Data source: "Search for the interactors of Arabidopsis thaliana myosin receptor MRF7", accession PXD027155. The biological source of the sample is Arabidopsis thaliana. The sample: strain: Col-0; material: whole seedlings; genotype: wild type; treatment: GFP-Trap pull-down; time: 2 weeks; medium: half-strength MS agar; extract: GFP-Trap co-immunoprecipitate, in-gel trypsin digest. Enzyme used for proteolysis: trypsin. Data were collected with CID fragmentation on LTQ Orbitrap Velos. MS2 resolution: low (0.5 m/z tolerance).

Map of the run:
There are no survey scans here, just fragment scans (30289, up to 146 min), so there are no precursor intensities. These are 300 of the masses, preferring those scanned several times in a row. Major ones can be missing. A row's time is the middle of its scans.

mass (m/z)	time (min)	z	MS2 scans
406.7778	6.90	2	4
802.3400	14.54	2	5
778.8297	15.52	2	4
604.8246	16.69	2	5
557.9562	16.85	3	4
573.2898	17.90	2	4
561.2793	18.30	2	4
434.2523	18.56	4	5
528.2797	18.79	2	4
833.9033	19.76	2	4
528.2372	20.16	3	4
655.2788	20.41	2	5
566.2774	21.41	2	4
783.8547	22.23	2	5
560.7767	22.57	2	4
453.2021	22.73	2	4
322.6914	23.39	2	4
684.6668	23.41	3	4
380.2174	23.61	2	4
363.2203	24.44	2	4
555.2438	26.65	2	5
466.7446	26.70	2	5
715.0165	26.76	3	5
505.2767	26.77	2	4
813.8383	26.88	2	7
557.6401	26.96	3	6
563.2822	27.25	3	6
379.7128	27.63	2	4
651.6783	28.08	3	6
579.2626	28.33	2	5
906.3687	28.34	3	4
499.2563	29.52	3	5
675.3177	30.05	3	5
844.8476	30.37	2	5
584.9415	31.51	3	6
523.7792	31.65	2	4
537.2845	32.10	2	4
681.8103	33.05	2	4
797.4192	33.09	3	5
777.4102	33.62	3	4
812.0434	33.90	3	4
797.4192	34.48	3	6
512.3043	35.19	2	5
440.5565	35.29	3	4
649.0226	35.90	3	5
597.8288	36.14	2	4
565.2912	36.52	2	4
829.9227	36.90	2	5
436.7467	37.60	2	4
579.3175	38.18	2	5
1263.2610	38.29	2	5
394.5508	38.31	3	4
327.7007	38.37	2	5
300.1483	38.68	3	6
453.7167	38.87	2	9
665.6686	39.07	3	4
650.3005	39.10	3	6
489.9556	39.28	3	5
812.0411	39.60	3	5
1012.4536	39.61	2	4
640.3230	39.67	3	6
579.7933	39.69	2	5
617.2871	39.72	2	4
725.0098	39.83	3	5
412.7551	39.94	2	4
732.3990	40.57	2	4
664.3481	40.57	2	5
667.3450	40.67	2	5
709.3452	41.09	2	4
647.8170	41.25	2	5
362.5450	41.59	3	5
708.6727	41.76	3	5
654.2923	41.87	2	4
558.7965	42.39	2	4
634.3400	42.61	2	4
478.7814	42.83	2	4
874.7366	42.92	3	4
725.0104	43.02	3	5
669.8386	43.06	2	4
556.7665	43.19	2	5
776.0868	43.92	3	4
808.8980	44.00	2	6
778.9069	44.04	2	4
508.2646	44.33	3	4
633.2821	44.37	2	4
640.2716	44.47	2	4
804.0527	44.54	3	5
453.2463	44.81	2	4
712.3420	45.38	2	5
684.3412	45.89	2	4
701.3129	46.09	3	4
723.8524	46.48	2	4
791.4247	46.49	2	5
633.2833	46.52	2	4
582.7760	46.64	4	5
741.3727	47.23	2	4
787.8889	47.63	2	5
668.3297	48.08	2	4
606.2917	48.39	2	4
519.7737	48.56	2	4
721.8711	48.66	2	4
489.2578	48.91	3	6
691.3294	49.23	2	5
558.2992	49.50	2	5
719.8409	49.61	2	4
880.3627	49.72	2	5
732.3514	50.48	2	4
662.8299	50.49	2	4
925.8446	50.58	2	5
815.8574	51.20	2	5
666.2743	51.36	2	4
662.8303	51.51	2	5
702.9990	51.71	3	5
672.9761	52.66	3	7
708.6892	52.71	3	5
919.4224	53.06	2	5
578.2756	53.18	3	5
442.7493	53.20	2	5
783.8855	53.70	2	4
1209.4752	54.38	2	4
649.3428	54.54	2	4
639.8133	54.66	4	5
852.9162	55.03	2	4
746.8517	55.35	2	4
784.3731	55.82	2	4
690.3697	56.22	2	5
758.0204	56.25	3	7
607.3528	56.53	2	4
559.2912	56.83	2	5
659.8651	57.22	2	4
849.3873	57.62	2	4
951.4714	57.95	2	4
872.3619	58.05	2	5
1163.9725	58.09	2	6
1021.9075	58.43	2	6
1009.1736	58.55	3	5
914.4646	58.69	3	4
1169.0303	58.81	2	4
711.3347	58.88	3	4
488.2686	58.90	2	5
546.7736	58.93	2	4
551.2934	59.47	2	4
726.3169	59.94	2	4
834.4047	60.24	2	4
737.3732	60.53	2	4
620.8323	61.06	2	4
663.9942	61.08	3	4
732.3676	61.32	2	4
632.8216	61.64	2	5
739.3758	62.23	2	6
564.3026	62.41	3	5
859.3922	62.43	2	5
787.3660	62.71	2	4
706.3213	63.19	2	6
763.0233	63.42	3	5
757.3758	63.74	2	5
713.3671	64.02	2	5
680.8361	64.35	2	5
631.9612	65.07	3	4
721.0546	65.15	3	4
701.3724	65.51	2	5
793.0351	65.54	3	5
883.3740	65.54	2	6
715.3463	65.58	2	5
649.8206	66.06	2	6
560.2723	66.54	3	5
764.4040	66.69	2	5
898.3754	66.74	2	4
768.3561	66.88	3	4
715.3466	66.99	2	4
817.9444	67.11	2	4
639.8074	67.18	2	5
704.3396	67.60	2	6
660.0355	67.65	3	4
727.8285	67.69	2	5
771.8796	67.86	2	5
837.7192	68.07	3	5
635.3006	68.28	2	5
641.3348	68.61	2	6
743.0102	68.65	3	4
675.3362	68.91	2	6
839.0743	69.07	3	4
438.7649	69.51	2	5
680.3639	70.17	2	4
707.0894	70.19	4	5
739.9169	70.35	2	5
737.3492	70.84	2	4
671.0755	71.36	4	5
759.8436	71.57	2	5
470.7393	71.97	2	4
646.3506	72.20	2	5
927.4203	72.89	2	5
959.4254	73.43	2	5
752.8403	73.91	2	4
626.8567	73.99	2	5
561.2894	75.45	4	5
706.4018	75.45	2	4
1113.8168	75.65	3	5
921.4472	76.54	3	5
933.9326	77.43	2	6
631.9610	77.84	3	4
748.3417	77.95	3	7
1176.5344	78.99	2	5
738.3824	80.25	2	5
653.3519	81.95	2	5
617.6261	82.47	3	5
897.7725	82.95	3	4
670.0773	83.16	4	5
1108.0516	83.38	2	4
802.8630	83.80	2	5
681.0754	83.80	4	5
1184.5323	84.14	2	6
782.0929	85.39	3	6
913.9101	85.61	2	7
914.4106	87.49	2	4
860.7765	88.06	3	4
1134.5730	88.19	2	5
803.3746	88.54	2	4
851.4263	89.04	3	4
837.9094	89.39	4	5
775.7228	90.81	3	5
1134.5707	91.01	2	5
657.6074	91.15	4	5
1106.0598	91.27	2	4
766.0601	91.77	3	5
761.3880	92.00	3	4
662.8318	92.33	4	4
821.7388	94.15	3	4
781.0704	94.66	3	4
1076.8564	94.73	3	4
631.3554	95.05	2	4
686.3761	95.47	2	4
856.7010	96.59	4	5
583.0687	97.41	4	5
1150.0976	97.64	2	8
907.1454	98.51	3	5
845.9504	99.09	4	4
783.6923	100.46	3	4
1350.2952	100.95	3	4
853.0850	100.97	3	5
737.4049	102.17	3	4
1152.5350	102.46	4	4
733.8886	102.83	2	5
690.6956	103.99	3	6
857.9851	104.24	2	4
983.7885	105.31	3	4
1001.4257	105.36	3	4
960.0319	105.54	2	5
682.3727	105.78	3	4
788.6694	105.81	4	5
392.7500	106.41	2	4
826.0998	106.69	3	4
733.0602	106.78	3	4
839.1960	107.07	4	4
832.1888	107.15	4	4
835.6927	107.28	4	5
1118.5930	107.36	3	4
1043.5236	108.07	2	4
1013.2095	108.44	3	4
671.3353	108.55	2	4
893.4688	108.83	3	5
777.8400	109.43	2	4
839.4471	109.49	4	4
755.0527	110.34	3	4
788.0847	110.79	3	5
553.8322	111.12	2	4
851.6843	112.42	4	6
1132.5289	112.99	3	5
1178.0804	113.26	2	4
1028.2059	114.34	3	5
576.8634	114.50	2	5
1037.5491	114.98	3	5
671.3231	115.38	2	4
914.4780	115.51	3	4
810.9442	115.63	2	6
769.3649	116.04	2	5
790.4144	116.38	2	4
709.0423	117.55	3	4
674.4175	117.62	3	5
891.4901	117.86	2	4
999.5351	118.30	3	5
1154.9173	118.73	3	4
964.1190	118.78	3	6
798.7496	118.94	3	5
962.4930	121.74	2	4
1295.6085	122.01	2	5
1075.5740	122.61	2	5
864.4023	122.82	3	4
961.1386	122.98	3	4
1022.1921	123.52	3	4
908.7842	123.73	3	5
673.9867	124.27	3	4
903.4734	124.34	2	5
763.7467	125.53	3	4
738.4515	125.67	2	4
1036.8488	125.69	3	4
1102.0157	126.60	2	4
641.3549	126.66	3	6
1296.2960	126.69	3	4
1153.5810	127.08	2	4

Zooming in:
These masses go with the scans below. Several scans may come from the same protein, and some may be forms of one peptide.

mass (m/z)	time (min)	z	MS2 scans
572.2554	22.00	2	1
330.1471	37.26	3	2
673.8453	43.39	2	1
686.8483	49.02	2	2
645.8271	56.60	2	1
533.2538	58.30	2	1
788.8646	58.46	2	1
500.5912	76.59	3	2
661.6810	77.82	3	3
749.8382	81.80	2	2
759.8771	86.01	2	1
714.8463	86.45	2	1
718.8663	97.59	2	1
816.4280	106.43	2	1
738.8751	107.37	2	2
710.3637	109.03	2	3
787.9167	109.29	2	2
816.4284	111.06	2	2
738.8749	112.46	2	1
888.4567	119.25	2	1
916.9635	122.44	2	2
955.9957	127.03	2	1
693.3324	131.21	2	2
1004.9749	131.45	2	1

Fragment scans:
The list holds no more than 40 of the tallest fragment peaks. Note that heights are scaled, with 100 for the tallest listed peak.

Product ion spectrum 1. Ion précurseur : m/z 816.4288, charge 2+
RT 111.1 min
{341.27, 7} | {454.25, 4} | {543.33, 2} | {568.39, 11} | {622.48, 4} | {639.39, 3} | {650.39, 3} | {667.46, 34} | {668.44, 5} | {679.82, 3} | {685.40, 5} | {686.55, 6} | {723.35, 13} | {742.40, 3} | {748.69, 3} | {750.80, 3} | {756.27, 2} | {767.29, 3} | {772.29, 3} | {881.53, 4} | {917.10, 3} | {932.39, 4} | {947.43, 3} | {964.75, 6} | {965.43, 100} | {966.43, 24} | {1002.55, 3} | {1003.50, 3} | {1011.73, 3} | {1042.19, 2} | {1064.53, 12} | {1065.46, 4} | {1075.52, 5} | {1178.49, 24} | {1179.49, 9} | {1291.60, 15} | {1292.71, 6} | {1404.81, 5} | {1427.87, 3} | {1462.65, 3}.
Marked peaks:
y8	965.43
y9 +V	1064.53
y10 +N	1178.49
y11 +I	1291.60
y12 +I	1404.81
b3 +[Carbamidomethyl]-IGI	341.27
b4 +I	454.25
b5 +N	568.39
b6 +V	667.46
y8-H2O	947.43
b6-NH3	650.39
a6	639.39
b6 isotope	668.44
y8 isotope	966.43
y9 isotope	1065.46
y10 isotope	1179.49
y11 isotope	1292.71
Top candidate: [Carbamidomethyl]-IGIINVPEWYDAGK (0.35); else something else (0.65)
Source protein: Chlorophyll a-b binding protein 4, chloroplastic (LHCA4, P27521), if the peptide is right

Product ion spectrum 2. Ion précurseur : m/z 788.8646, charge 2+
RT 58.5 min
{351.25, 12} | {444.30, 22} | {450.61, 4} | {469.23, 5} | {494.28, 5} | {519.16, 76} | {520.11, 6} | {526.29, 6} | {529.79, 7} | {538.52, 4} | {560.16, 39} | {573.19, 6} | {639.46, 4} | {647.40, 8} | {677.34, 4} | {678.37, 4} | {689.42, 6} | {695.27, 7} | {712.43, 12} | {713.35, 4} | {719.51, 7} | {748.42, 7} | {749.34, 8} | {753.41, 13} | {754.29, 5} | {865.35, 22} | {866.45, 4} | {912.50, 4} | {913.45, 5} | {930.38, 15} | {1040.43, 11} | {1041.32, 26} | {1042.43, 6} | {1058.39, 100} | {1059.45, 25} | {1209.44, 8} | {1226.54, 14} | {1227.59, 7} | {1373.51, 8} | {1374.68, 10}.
Marked peaks:
y3 +FQG	351.25
y5 +PA	519.16
y7 +GA	647.40
y9 +AM[Oxidation]	865.35
b7	712.43
b9 +AM[Oxidation]	930.38
b11 +GA	1058.39
b13 +PA	1226.54
b14 +F	1373.51
y6-NH3	573.19
b7-NH3	695.27
b9-H2O	912.50
b9-NH3	913.45
b11-H2O	1040.43
b11-NH3	1041.32
b13-NH3	1209.44
y5 isotope	520.11
b7 isotope	713.35
y9 isotope	866.45
b11-NH3 isotope	1042.43
b11 isotope	1059.45
b13 isotope	1227.59
Top candidate: QQNQGGVAM[Oxidation]GAPAFQG (0.90)
Source protein: Protein PLANT CADMIUM RESISTANCE 1 (PCR1, Q9LQU2) (or a close relative)

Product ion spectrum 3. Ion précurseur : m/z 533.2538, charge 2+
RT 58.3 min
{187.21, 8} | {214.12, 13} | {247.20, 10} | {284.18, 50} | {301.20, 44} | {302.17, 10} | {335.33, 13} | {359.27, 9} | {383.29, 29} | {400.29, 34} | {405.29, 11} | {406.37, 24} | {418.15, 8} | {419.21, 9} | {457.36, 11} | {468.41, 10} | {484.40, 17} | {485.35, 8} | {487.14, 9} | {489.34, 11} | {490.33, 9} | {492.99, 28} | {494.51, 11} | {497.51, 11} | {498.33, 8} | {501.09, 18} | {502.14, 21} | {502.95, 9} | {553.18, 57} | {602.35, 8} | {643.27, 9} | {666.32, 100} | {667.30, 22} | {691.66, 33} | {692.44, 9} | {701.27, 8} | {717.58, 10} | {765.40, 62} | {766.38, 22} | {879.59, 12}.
Marked peaks:
y2 +C[Carbamidomethyl]R	335.33
y3 +A	406.37
y4 +M[Oxidation]	553.18
y5 +I	666.32
y6 +V	765.40
y7 +N	879.59
b2 +WN	301.20
b3 +V	400.29
b2-NH3	284.18
b5-NH3	643.27
b3-NH3 or y6++	383.29
y5 isotope	667.30
y6 isotope	766.38
Top candidate: WNVIM[Oxidation]AC[Carbamidomethyl]R (0.99)
Source protein: Protochlorophyllide reductase B, chloroplastic (PORB, P21218)

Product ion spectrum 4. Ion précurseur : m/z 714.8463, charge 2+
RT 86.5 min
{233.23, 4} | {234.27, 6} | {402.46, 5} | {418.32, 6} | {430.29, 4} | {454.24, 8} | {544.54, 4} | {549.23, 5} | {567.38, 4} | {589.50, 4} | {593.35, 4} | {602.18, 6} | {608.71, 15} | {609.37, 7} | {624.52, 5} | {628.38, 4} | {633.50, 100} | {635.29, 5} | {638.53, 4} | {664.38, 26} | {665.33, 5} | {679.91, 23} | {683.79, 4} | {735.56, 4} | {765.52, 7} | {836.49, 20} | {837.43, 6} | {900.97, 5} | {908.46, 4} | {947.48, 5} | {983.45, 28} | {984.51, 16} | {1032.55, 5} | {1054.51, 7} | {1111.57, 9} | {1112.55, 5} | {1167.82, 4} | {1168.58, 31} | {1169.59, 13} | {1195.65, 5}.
Marked peaks:
y2 +SK	234.27
y4 +GY	454.24
y5 +L	567.38
y6 +P	664.38
y7 +D[Carbamidomethyl]	836.49
y8 +F	983.45
y9 +A	1054.51
y10 +G	1111.57
y11 +G	1168.58
y12++ +P	633.50
b6	593.35
b10	1032.55
b11 +Y	1195.65
y5-H2O	549.23
a2	233.23
a5	418.32
a9	947.48
y6 isotope	665.33
y7 isotope	837.43
y8 isotope	984.51
y10 isotope	1112.55
y11 isotope	1169.59
Top candidate: YPGGAFD[Carbamidomethyl]PLGYSK (0.90)
Source protein: Chlorophyll a-b binding protein 6, chloroplastic (LHCA1, Q01667)

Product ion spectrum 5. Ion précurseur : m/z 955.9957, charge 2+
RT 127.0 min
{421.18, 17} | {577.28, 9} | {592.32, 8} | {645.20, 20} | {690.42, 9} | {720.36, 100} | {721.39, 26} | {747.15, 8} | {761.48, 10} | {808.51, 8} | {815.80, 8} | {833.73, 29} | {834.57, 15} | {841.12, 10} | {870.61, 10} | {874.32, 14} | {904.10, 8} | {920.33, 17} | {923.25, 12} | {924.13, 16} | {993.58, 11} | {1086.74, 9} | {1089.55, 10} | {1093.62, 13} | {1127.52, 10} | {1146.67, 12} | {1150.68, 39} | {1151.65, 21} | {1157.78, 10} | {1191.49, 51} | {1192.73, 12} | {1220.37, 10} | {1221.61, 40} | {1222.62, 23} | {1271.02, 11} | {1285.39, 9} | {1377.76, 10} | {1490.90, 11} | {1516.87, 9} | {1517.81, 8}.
Marked peaks:
y6	720.36
y9 +M[Oxidation]LL	1093.62
y10 +G	1150.68
y11 +A	1221.61
y13 +GV	1377.76
y14 +L	1490.90
b3 +W[Dioxidation]AM	421.18
b6 +LGV	690.42
b7 +A	761.48
b11	1191.49
b14 +PEV	1516.87
y6 isotope	721.39
y10 isotope	1151.65
y11 isotope	1222.62
b14 isotope	1517.81
Top candidate: W[Dioxidation]AMLGVAGM[Oxidation]LLPEVFTK (0.55); else WAM[Dioxidation]LGVAGM[Oxidation]LLPEVFTK (0.30)
Localization is not certain.
Source protein: Chlorophyll a-b binding protein 4, chloroplastic (LHCA4, P27521)

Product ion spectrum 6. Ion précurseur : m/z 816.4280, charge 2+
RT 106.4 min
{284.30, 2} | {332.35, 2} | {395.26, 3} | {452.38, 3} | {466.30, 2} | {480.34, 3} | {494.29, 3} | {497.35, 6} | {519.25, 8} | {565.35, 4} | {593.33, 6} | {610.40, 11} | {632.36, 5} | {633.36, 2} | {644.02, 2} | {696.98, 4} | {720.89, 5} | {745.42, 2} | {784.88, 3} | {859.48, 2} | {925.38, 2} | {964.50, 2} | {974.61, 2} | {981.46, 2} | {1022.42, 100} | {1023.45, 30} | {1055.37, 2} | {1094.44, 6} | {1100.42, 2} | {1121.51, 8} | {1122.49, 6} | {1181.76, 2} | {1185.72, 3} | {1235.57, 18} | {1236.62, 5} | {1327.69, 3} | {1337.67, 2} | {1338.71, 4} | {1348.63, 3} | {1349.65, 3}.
Marked peaks:
y7	925.38
y8 +P	1022.42
y9 +V	1121.51
y10 +N	1235.57
y11 +I	1348.63
b3 +IGI	284.30
b6 +INV	610.40
b5-NH3	494.29
b6-NH3	593.33
y8 isotope	1023.45
y9 isotope	1122.49
y10 isotope	1236.62
Top candidate: IGIINVPE[Carbamidomethyl]WYDAGK (0.50); else IGIINVPEWYD[Carbamidomethyl]AGK (0.20); else something else (0.30)
Localization is not certain.
Source protein: Chlorophyll a-b binding protein 4, chloroplastic (LHCA4, P27521), if the peptide is right

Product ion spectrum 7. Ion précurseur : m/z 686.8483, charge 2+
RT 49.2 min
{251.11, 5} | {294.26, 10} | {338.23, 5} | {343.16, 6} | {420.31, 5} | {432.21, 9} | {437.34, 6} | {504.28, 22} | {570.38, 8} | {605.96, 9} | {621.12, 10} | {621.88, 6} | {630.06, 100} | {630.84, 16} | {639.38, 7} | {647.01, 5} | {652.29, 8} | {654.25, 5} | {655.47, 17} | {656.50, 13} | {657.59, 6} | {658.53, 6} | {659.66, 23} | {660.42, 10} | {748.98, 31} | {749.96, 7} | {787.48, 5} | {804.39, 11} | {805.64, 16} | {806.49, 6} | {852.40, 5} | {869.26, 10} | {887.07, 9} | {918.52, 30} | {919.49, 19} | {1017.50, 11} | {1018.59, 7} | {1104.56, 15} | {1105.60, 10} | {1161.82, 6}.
Marked peaks:
y2 +FK	294.26
y4 +PI	504.28
y6 +QD[Carbamidomethyl]	804.39
y7 +N	918.52
y8 +V	1017.50
y9 +S	1104.56
y11++ +PG	630.06
b8	869.26
y6-NH3	787.48
b3-H2O	251.11
b4-H2O	338.23
b8-NH3	852.40
y7 isotope	919.49
y8 isotope	1018.59
y9 isotope	1105.60
Top candidate: NPGSVNQD[Carbamidomethyl]PIFK (0.70); else something else (0.30)
Source protein: Chlorophyll a-b binding protein 4, chloroplastic (LHCA4, P27521), if the peptide is right

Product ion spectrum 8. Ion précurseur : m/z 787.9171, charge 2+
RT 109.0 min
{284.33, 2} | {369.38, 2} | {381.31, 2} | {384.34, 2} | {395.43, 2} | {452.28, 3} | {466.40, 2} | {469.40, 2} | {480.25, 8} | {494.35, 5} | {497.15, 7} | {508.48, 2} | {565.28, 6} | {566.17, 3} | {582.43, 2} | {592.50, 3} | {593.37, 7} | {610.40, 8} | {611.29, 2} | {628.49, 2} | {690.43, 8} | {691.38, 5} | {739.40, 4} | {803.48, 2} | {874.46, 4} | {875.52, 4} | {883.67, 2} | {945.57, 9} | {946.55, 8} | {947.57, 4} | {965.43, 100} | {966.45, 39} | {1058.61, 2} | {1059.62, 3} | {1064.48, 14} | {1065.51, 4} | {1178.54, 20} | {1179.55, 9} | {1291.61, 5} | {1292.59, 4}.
Marked peaks:
y6	739.40
y8 +PE	965.43
y9 +V	1064.48
y10 +N	1178.54
y11 +I	1291.61
b3 +IGI	284.33
b6 +INV	610.40
b5-NH3	494.35
b6-H2O	592.50
b6-NH3	593.37
b7-NH3	690.43
a4	369.38
b6 isotope	611.29
b7-NH3 isotope	691.38
y8 isotope	966.45
y9 isotope	1065.51
y10 isotope	1179.55
y11 isotope	1292.59
Top candidate: IGIINVPEWYDAGK (0.90)
Source protein: Chlorophyll a-b binding protein 4, chloroplastic (LHCA4, P27521)

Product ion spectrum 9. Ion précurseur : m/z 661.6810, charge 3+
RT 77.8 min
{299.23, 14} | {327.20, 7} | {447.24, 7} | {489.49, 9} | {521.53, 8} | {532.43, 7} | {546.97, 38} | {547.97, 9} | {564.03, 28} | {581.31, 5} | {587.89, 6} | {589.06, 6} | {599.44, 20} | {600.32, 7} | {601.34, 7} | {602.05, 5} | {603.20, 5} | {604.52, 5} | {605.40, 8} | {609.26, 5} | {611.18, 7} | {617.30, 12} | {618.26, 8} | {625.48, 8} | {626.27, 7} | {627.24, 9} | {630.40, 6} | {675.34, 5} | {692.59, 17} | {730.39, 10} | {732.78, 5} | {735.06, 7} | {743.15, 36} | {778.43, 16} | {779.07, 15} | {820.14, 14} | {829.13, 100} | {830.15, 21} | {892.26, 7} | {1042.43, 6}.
Marked peaks:
y6	730.39
y10++	564.03
y11++ +A	599.44
y13++ +SV	692.59
y14++ +T	743.15
y15++ +A	778.43
y16++ +T	829.13
b2 +YY	327.20
b12++	627.24
y16-H2O++	820.14
a2	299.23
Top candidate: YYTATSVAPNGKPPEFLK (0.90)
Source protein: Uncharacterized protein (AXX17_At1g13940, A0A178W1E8)

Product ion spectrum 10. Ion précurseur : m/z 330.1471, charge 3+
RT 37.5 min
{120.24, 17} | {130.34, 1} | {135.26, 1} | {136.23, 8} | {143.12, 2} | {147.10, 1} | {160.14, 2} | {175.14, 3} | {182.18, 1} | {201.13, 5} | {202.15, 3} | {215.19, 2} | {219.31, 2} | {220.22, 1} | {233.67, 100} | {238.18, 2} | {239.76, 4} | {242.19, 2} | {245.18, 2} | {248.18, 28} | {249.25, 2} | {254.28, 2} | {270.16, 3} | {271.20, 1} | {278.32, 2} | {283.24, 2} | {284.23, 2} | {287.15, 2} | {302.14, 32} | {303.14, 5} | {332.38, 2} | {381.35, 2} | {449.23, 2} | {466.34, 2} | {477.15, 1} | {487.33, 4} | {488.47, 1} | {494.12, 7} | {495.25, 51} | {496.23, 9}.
Marked peaks:
b4	495.25
b4++ or b2	248.18
imm(F)	120.24
b4 isotope	496.23
Top candidate: SC[Carbamidomethyl]SC[Carbamidomethyl]FLSK (0.80); else something else (0.20)
Source protein: Myelin transcription factor-like protein (At2g47950, A0A1P8AZN4), if the peptide is right

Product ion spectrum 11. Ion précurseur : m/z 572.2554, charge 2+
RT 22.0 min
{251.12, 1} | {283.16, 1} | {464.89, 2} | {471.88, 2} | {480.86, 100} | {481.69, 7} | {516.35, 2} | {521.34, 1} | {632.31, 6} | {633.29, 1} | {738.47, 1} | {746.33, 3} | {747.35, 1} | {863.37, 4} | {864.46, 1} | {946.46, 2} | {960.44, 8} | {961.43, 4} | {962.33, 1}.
Marked peaks:
y4	480.86
y4 isotope	481.69
Top candidate: EM[Oxidation]ETRSDFL (0.60); else something else (0.40)
Source protein: Uncharacterized protein (AN1_LOCUS6300, A0A654EQ33), if the peptide is right

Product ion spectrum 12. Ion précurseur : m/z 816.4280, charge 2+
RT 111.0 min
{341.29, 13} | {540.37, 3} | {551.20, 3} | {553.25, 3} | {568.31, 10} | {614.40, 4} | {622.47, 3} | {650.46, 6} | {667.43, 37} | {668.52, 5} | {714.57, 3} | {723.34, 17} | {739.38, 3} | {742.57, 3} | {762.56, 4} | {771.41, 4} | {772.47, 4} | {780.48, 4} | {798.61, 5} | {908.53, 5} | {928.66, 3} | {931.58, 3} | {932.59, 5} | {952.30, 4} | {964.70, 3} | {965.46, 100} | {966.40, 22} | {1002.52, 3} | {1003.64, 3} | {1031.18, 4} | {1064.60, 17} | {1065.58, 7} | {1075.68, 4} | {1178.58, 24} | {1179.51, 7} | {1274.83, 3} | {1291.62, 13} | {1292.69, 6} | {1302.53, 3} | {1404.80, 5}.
Compared with scan 8, this peptide measures about 57.02 Da heavier. Recurring here: scan 8's y6, y8, y9, y10 and y11. Moved by the same mass: scan 8's b3 to 341.29, b6 to 667.43.
Marked peaks:
y5	553.25
y6 +W	739.38
y8 +PE	965.46
y9 +V	1064.60
y10 +N	1178.58
y11 +I	1291.62
y12 +I	1404.80
b3 +[Carbamidomethyl]-IGI	341.29
b5 +IN	568.31
b6 +V	667.43
b5-NH3	551.20
b6-NH3	650.46
a5	540.37
b6 isotope	668.52
y8 isotope	966.40
y9 isotope	1065.58
y10 isotope	1179.51
y11 isotope	1292.69
Top candidate: [Carbamidomethyl]-IGIINVPEWYDAGK (0.70); else something else (0.30)
Source protein: Chlorophyll a-b binding protein 4, chloroplastic (LHCA4, P27521), if the peptide is right

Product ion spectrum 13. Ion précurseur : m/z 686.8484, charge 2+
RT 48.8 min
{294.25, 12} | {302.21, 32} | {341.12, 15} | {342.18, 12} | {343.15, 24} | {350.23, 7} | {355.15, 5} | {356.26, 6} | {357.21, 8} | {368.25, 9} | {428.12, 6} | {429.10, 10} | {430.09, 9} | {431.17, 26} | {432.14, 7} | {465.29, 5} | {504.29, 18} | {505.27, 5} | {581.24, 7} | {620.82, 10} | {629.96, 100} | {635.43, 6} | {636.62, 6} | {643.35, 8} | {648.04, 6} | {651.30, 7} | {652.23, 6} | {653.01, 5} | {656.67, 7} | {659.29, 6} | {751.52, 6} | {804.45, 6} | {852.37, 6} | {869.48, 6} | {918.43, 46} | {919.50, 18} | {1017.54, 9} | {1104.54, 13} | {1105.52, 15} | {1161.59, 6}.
Marked peaks:
y2 +FK	294.25
y4 +PI	504.29
y6 +QD[Carbamidomethyl]	804.45
y7 +N	918.43
y8 +V	1017.54
y9 +S	1104.54
y10 +G	1161.59
y10++	581.24
y11++ +P	629.96
b4	356.26
b8	869.48
y5-NH3	659.29
y11-H2O++	620.82
b8-NH3	852.37
y4 isotope	505.27
y7 isotope	919.50
Top candidate: NPGSVNQD[Carbamidomethyl]PIFK (0.75); else something else (0.25)
Source protein: Chlorophyll a-b binding protein 4, chloroplastic (LHCA4, P27521), if the peptide is right

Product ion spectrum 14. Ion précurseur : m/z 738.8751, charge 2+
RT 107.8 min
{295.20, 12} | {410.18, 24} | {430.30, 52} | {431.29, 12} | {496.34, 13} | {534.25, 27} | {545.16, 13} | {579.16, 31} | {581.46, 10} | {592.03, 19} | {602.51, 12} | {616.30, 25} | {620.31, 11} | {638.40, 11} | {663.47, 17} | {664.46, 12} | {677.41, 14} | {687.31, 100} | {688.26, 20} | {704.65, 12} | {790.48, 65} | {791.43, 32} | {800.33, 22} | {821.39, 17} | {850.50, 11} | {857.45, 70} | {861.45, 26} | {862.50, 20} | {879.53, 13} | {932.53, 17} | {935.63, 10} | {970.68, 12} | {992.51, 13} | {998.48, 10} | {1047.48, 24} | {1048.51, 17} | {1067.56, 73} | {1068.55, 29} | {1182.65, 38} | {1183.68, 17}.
Marked peaks:
y3 +PE[Carbamidomethyl]K	430.30
y4 +D	545.16
y5 +A	616.30
y6 +A	687.31
y7 +L	800.33
y8 +G	857.45
y10 +PL	1067.56
y10++	534.25
y11 +D	1182.65
y11++	592.03
b2 +FF	295.20
b3 +D	410.18
b5 +PL	620.31
b6 +G	677.41
b7 +L	790.48
b8 +A	861.45
b9 +A	932.53
b10 +D	1047.48
y3 isotope	431.29
y6 isotope	688.26
b7 isotope	791.43
b10 isotope	1048.51
y10 isotope	1068.55
y11 isotope	1183.68
Top candidate: FFDPLGLAADPE[Carbamidomethyl]K (0.70); else something else (0.30)
Source protein: Chlorophyll a-b binding protein CP29.1, chloroplastic (LHCB4.1, Q07473), if the peptide is right

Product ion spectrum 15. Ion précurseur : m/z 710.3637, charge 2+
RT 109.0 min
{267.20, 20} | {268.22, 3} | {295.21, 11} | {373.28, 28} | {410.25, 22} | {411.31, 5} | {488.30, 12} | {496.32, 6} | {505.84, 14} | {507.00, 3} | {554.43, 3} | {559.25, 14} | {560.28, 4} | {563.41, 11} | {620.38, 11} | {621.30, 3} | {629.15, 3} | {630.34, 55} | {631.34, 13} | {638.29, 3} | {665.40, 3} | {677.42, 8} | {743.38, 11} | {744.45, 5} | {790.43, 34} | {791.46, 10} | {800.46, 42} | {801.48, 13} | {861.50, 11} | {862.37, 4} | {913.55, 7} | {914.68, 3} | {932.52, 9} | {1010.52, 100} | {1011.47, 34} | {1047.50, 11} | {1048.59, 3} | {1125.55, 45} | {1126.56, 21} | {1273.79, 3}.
Marked peaks:
y3 +PEK	373.28
y4 +D	488.30
y5 +A	559.25
y6 +A	630.34
y7 +L	743.38
y8 +G	800.46
y9 +L	913.55
y10 +P	1010.52
y10++	505.84
y11 +D	1125.55
y11++	563.41
b2 +FF	295.21
b3 +D	410.25
b5 +PL	620.38
b6 +G	677.42
b7 +L	790.43
b8 +A	861.50
b9 +A	932.52
b10 +D	1047.50
b12 +PE	1273.79
y11-H2O++	554.43
a2	267.20
b3 isotope	411.31
y5 isotope	560.28
b5 isotope	621.30
y6 isotope	631.34
y7 isotope	744.45
b7 isotope	791.46
y8 isotope	801.48
b8 isotope	862.37
y9 isotope	914.68
y10 isotope	1011.47
b10 isotope	1048.59
Top candidate: FFDPLGLAADPEK (0.99)
Source protein: Chlorophyll a-b binding protein CP29.1, chloroplastic (LHCB4.1, Q07473)

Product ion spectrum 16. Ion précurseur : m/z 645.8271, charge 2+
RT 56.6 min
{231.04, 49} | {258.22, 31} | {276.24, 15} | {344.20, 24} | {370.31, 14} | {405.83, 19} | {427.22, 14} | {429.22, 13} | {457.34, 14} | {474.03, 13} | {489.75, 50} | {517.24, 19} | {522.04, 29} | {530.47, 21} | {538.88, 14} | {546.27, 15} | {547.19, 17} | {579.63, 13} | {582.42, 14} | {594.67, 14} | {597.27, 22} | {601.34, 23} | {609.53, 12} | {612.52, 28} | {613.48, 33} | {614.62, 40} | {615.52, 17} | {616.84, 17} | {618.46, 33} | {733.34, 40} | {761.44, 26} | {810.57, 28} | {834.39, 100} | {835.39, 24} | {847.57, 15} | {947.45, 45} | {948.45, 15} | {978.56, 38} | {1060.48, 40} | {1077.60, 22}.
Marked peaks:
y6	618.46
y7 +D	733.34
y8 +T	834.39
y9 +L	947.45
y10 +L	1060.48
b2 +TE	231.04
b3 +L	344.20
b4 +L	457.34
y6-NH3	601.34
a4	429.22
y8 isotope	835.39
y9 isotope	948.45
Top candidate: TELLTDEADGVK (0.99)
Source protein: Protein STRICTOSIDINE SYNTHASE-LIKE 7 (SSL7, Q9SD04)

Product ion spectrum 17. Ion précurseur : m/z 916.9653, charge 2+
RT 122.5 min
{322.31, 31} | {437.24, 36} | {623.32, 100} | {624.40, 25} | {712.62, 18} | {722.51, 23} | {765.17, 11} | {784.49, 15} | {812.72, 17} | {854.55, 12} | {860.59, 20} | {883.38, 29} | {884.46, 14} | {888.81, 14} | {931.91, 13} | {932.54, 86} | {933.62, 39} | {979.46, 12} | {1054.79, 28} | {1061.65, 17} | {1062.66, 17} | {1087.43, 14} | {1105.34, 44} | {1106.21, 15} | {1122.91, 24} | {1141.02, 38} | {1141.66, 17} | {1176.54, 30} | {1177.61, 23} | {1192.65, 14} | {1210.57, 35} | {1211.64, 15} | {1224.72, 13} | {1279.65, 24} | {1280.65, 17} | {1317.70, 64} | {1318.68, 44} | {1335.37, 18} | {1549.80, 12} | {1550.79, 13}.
Marked peaks:
y2 +FR	322.31
y3 +D	437.24
y5 +SV	623.32
y6 +V	722.51
y8 +PL	932.54
y13	1549.80
y15++ +IL	888.81
b11	1210.57
b8-H2O	883.38
b11-H2O	1192.65
b12-H2O	1279.65
y5 isotope	624.40
b8-H2O isotope	884.46
y8 isotope	933.62
b11 isotope	1211.64
b12-H2O isotope	1280.65
y13 isotope	1550.79
Top candidate: GILDVC[Carbamidomethyl]D[Carbamidomethyl]APLVSVDFR (0.70); else something else (0.30)
Source protein: Glyceraldehyde-3-phosphate dehydrogenase GAPB, chloroplastic (GAPB, P25857), if the peptide is right

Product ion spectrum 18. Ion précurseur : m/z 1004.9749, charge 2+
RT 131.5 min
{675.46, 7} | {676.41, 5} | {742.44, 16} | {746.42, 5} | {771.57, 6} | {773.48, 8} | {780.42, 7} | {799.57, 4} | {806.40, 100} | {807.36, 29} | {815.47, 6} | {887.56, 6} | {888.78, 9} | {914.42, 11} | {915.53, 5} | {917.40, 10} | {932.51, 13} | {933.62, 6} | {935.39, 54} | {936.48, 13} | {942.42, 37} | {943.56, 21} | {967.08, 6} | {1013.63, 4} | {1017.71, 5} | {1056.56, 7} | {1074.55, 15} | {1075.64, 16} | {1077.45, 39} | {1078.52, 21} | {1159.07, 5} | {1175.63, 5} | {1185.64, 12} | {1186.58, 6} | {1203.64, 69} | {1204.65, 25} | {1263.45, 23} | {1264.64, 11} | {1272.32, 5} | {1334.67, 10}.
Marked peaks:
y6	806.40
y7 +E	935.39
y9 +AA	1077.45
y10 +W	1263.45
y11 +A	1334.67
b6	675.46
b7 +A	746.42
b8 +W	932.51
b10 +AA	1074.55
b11 +E	1203.64
y7-H2O	917.40
b8-H2O	914.42
b10-H2O	1056.56
b11-H2O	1185.64
a11	1175.63
y6 isotope	807.36
b8-H2O isotope	915.53
b8 isotope	933.62
y7 isotope	936.48
y9 isotope	1078.52
b11-H2O isotope	1186.58
b11 isotope	1204.65
y10 isotope	1264.64
Top candidate: DIVSFLAWAAEPEM[Oxidation]EER (0.90)
Source protein: Cytochrome c1 1, heme protein, mitochondrial (CYC1-1, Q9LK29)

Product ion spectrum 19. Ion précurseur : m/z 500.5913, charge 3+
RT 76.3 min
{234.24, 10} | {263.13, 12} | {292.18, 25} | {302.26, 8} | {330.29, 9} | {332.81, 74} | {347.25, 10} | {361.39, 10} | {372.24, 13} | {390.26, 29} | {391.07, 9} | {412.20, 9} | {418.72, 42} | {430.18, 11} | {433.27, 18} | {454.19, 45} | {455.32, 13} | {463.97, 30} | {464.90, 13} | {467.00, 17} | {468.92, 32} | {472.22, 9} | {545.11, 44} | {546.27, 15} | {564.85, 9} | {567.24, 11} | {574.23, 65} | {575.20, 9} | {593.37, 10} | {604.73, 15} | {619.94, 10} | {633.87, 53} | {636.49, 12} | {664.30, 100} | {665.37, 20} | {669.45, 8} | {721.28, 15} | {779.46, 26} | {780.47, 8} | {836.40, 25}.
Compared with scan 4, the neutral mass is about 71.07 Da heavier. Shared peaks include that scan's y2, y4, y5 and y6.
Marked peaks:
y2 +SK	234.24
y4 +GY	454.19
y5 +L	567.24
y6 +P	664.30
y6++	332.81
y7 +D	779.46
y7++	390.26
y8++ +F	463.97
y12++	604.73
b2 +KY	292.18
b6	574.23
b7 +F	721.28
b7++	361.39
b8 +D	836.40
b8++	418.72
b12++	633.87
y4 isotope	455.32
b6 isotope	575.20
y6 isotope	665.37
y7 isotope	780.47
Top candidate: KYPGGAFDPLGYSK (0.99)
Source protein: Chlorophyll a-b binding protein 6, chloroplastic (LHCA1, Q01667)

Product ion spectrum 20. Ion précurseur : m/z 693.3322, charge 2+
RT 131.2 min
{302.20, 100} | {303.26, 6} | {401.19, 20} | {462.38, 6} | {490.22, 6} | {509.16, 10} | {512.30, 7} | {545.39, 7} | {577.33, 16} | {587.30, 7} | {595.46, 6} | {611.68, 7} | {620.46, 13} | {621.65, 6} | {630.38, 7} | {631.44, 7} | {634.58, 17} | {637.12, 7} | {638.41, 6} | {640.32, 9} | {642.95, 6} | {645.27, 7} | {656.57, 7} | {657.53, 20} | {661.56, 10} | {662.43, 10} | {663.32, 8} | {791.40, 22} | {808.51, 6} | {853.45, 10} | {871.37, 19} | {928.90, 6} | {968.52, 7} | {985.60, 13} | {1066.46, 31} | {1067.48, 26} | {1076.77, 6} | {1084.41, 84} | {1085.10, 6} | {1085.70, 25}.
Marked peaks:
y2 +PW	302.20
y3 +V	401.19
y6 +LYN	791.40
b7	871.37
b8 +N	985.60
b9 +V	1084.41
b5-H2O	577.33
b7-H2O	853.45
b8-NH3	968.52
b9-H2O	1066.46
Top candidate: AYSSWLYNVPW (0.85); else something else (0.15)
Source protein: Beta-glucosidase 44 (BGLU44, Q9LV33)

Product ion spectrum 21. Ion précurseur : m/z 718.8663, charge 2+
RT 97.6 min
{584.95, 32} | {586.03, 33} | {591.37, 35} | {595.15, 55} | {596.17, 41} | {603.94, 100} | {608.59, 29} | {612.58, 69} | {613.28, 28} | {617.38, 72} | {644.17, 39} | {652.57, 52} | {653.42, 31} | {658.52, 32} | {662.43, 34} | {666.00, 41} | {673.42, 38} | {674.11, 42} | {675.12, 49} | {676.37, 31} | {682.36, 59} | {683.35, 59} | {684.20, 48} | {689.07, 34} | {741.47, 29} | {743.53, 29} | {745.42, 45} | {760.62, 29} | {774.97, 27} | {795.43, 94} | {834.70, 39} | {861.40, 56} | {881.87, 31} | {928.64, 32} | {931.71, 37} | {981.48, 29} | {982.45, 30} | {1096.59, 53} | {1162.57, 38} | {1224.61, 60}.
Marked peaks:
y6	795.43
y7 +W	981.48
y8 +D	1096.59
y9 +Q	1224.61
y9++	613.28
y10++ +V	662.43
b6	743.53
Top candidate: IVQDWTPWYTK (0.99)
Source protein: Serine carboxypeptidase-like 34 (SCPL34, Q0WPR4)

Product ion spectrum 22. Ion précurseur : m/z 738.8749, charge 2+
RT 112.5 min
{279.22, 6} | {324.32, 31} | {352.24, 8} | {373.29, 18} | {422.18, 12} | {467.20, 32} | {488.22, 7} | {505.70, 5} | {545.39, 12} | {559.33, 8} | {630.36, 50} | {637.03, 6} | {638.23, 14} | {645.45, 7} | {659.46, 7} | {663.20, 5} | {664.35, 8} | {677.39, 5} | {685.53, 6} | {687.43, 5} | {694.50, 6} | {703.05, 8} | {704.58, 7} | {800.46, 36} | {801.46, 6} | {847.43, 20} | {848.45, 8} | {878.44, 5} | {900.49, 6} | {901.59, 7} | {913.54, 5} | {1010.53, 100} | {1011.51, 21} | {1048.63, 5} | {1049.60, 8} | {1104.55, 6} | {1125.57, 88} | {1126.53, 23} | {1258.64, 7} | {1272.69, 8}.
Against scan 15, the neutral mass is about 57.02 Da heavier. Shared peaks include scan 15's y3, y4, y5, y6, y8, y9, y10 and y11. Shifted by that mass: scan 15's b2 to 352.24, b3 to 467.20, b5 to 677.39, b7 to 847.43, b10 to 1104.55.
Marked peaks:
y3 +PEK	373.29
y4 +D	488.22
y5 +A	559.33
y6 +A	630.36
y8 +GL	800.46
y9 +L	913.54
y10 +P	1010.53
y11 +D	1125.57
y12 +F	1272.69
y12++	637.03
b2 +[Carbamidomethyl]-FF	352.24
b3 +D	467.20
b5 +PL	677.39
b7 +GL	847.43
b10 +AAD	1104.55
b5-H2O	659.46
b8-H2O	900.49
a2	324.32
y8 isotope	801.46
b7 isotope	848.45
y10 isotope	1011.51
y11 isotope	1126.53
Top candidate: [Carbamidomethyl]-FFDPLGLAADPEK (0.70); else something else (0.30)
Source protein: Chlorophyll a-b binding protein CP29.1, chloroplastic (LHCB4.1, Q07473), if the peptide is right

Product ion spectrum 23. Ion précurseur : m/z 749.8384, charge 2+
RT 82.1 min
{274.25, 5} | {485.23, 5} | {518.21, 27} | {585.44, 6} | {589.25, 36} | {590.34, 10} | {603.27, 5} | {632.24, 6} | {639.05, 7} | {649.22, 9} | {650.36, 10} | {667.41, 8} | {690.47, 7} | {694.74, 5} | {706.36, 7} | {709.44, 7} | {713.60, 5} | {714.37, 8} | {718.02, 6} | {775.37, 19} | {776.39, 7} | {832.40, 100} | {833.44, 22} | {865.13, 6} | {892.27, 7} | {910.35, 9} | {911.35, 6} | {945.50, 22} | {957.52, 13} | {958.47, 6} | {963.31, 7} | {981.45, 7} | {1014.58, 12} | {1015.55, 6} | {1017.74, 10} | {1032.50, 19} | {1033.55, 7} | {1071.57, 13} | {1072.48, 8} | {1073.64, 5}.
Marked peaks:
y5	518.21
y6 +A	589.25
y7 +W	775.37
y8 +G	832.40
y9 +L	945.50
y10 +S	1032.50
b6	667.41
b8 +GW	910.35
b9 +A	981.45
y10-H2O	1014.58
b6-H2O	649.22
b7-H2O	706.36
b8-H2O	892.27
b9-H2O	963.31
y6 isotope	590.34
y7 isotope	776.39
y8 isotope	833.44
b8 isotope	911.35
y10 isotope	1033.55
Top candidate: GFDM[Oxidation]SLGWAGNAEK (0.99)
Source protein: Protein PLANT CADMIUM RESISTANCE 1 (PCR1, Q9LQU2)

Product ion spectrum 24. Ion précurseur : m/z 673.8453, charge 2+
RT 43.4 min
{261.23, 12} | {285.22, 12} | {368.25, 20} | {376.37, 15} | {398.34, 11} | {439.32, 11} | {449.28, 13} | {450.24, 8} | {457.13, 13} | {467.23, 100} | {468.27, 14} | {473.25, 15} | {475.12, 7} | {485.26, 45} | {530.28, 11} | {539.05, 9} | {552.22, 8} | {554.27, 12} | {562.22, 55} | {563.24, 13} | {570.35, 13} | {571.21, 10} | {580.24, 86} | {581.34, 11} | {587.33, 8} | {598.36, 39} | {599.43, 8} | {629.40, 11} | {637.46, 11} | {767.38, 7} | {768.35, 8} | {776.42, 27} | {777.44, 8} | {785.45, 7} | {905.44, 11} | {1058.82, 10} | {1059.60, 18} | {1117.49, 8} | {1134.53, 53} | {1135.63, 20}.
Marked peaks:
y3 +D[Carbamidomethyl]GK	376.37
y4 +V	475.12
y5 +S	562.22
y7 +TI	776.42
y8 +E	905.44
y10 +DN	1134.53
b7	785.45
y10-NH3	1117.49
b5-NH3	554.27
b7-H2O	767.38
b7-NH3	768.35
y5 isotope	563.24
y7 isotope	777.44
y10 isotope	1135.63
Top candidate: IVDNETISVD[Carbamidomethyl]GK (0.65); else something else (0.35)
Source protein: Glyceraldehyde-3-phosphate dehydrogenase GAPB, chloroplastic (GAPB, P25857), if the peptide is right

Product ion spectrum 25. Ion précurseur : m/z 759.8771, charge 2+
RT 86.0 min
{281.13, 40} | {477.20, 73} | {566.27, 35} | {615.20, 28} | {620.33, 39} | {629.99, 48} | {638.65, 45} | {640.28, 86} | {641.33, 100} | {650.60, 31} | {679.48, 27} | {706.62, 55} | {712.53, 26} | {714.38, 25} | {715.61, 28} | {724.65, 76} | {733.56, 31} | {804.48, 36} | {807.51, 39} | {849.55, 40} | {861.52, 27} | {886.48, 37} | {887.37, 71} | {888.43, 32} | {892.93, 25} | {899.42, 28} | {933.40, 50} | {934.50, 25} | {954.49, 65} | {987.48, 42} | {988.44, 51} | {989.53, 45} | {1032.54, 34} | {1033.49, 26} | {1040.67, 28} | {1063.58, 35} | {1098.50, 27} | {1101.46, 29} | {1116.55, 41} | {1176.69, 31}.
Marked peaks:
y5	566.27
y6 +I	679.48
y7 +Q	807.51
y8 +F	954.49
y9 +M[Oxidation]	1101.46
y10++ +Q	615.20
y12++ +FA	724.65
b6	712.53
Top candidate: AFAQM[Oxidation]FQINYAAK (0.98)
Source protein: Importin beta-like SAD2 homolog (At3g59020, F4J738)

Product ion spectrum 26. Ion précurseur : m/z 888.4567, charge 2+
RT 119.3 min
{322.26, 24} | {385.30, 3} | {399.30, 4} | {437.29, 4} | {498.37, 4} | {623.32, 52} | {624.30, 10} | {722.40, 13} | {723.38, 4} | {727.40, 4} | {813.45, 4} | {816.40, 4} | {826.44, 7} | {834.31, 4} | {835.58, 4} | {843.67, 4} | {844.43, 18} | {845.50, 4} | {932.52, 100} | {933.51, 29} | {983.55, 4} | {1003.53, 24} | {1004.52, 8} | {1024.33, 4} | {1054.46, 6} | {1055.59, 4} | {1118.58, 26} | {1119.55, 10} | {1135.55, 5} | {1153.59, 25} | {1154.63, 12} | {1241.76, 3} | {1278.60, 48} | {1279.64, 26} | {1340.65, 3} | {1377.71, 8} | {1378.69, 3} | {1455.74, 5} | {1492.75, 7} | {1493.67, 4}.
Marked peaks:
y2 +FR	322.26
y3 +D	437.29
y5 +SV	623.32
y6 +V	722.40
y7 +L	835.58
y8 +P	932.52
y9 +A	1003.53
y10 +D	1118.58
y11 +C[Carbamidomethyl]	1278.60
y12 +V	1377.71
y13 +D	1492.75
b4	399.30
b5 +V	498.37
b8 +C[Carbamidomethyl]DA	844.43
b10 +PL	1054.46
b11 +V	1153.59
b8-H2O	826.44
b11-H2O	1135.55
a8	816.40
y5 isotope	624.30
y6 isotope	723.38
b8 isotope	845.50
y8 isotope	933.51
y9 isotope	1004.52
b10 isotope	1055.59
y10 isotope	1119.55
b11 isotope	1154.63
y11 isotope	1279.64
y12 isotope	1378.69
y13 isotope	1493.67
Top candidate: GILDVC[Carbamidomethyl]DAPLVSVDFR (0.99)
Source protein: Glyceraldehyde-3-phosphate dehydrogenase GAPB, chloroplastic (GAPB, P25857)

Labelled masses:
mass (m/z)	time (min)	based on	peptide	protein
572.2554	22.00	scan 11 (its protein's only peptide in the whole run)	EM[Oxidation]ETRSDFL (uncertain)	Uncharacterized protein (A0A654EQ33), if the peptide is right (rests on one peptide)
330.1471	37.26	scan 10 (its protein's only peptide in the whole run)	SC[Carbamidomethyl]SC[Carbamidomethyl]FLSK (uncertain)	Myelin transcription factor-like protein (A0A1P8AZN4), if the peptide is right (rests on one peptide)
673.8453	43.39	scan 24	IVDNETISVD[Carbamidomethyl]GK (uncertain)	GAPB, if the peptide is right
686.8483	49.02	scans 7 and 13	NPGSVNQD[Carbamidomethyl]PIFK (uncertain)	LHCA4, if the peptide is right
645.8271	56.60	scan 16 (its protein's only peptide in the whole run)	TELLTDEADGVK	SSL7 (rests on one peptide)
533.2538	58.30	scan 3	WNVIM[Oxidation]AC[Carbamidomethyl]R	PORB
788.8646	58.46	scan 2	QQNQGGVAM[Oxidation]GAPAFQG	PCR1 (or a close relative)
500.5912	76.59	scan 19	KYPGGAFDPLGYSK	LHCA1
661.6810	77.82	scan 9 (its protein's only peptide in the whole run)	YYTATSVAPNGKPPEFLK	Uncharacterized protein (A0A178W1E8) (rests on one peptide)
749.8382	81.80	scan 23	GFDM[Oxidation]SLGWAGNAEK	PCR1
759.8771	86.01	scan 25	AFAQM[Oxidation]FQINYAAK	At3g59020
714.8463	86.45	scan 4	YPGGAFD[Carbamidomethyl]PLGYSK	LHCA1
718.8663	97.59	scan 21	IVQDWTPWYTK	SCPL34
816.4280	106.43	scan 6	IGIINVPE[Carbamidomethyl]WYDAGK (only a guess)	LHCA4, if the peptide is right
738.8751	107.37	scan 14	FFDPLGLAADPE[Carbamidomethyl]K (uncertain)	LHCB4.1, if the peptide is right
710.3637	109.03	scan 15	FFDPLGLAADPEK	LHCB4.1
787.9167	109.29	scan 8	IGIINVPEWYDAGK	LHCA4
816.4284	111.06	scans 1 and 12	[Carbamidomethyl]-IGIINVPEWYDAGK (uncertain)	LHCA4, if the peptide is right
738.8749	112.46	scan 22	[Carbamidomethyl]-FFDPLGLAADPEK (uncertain)	LHCB4.1, if the peptide is right
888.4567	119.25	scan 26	GILDVC[Carbamidomethyl]DAPLVSVDFR	GAPB
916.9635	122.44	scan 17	GILDVC[Carbamidomethyl]D[Carbamidomethyl]APLVSVDFR (uncertain)	GAPB, if the peptide is right
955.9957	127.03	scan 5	W[Dioxidation]AMLGVAGM[Oxidation]LLPEVFTK (site uncertain)	LHCA4
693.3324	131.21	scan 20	AYSSWLYNVPW	BGLU44
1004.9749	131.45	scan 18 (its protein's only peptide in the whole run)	DIVSFLAWAAEPEM[Oxidation]EER	CYC1-1 (rests on one peptide)

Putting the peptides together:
- Scans 2 and 23: 2 peptides of Protein PLANT CADMIUM RESISTANCE 1 (PCR1, Q9LQU2). These scans cover residues 118-147 of its 151 residues. 1 of the peptides could also come from a close relative.
- Scans 4 and 19: 2 peptides of Chlorophyll a-b binding protein 6, chloroplastic (LHCA1, Q01667). These scans cover residues 166-179 of its 241 residues.
- Scans 5 and 8: 2 peptides of Chlorophyll a-b binding protein 4, chloroplastic (LHCA4, P27521). These scans cover residues 102-132 of its 251 residues. Scans 1, 6, 7, 12 and 13 may belong here too.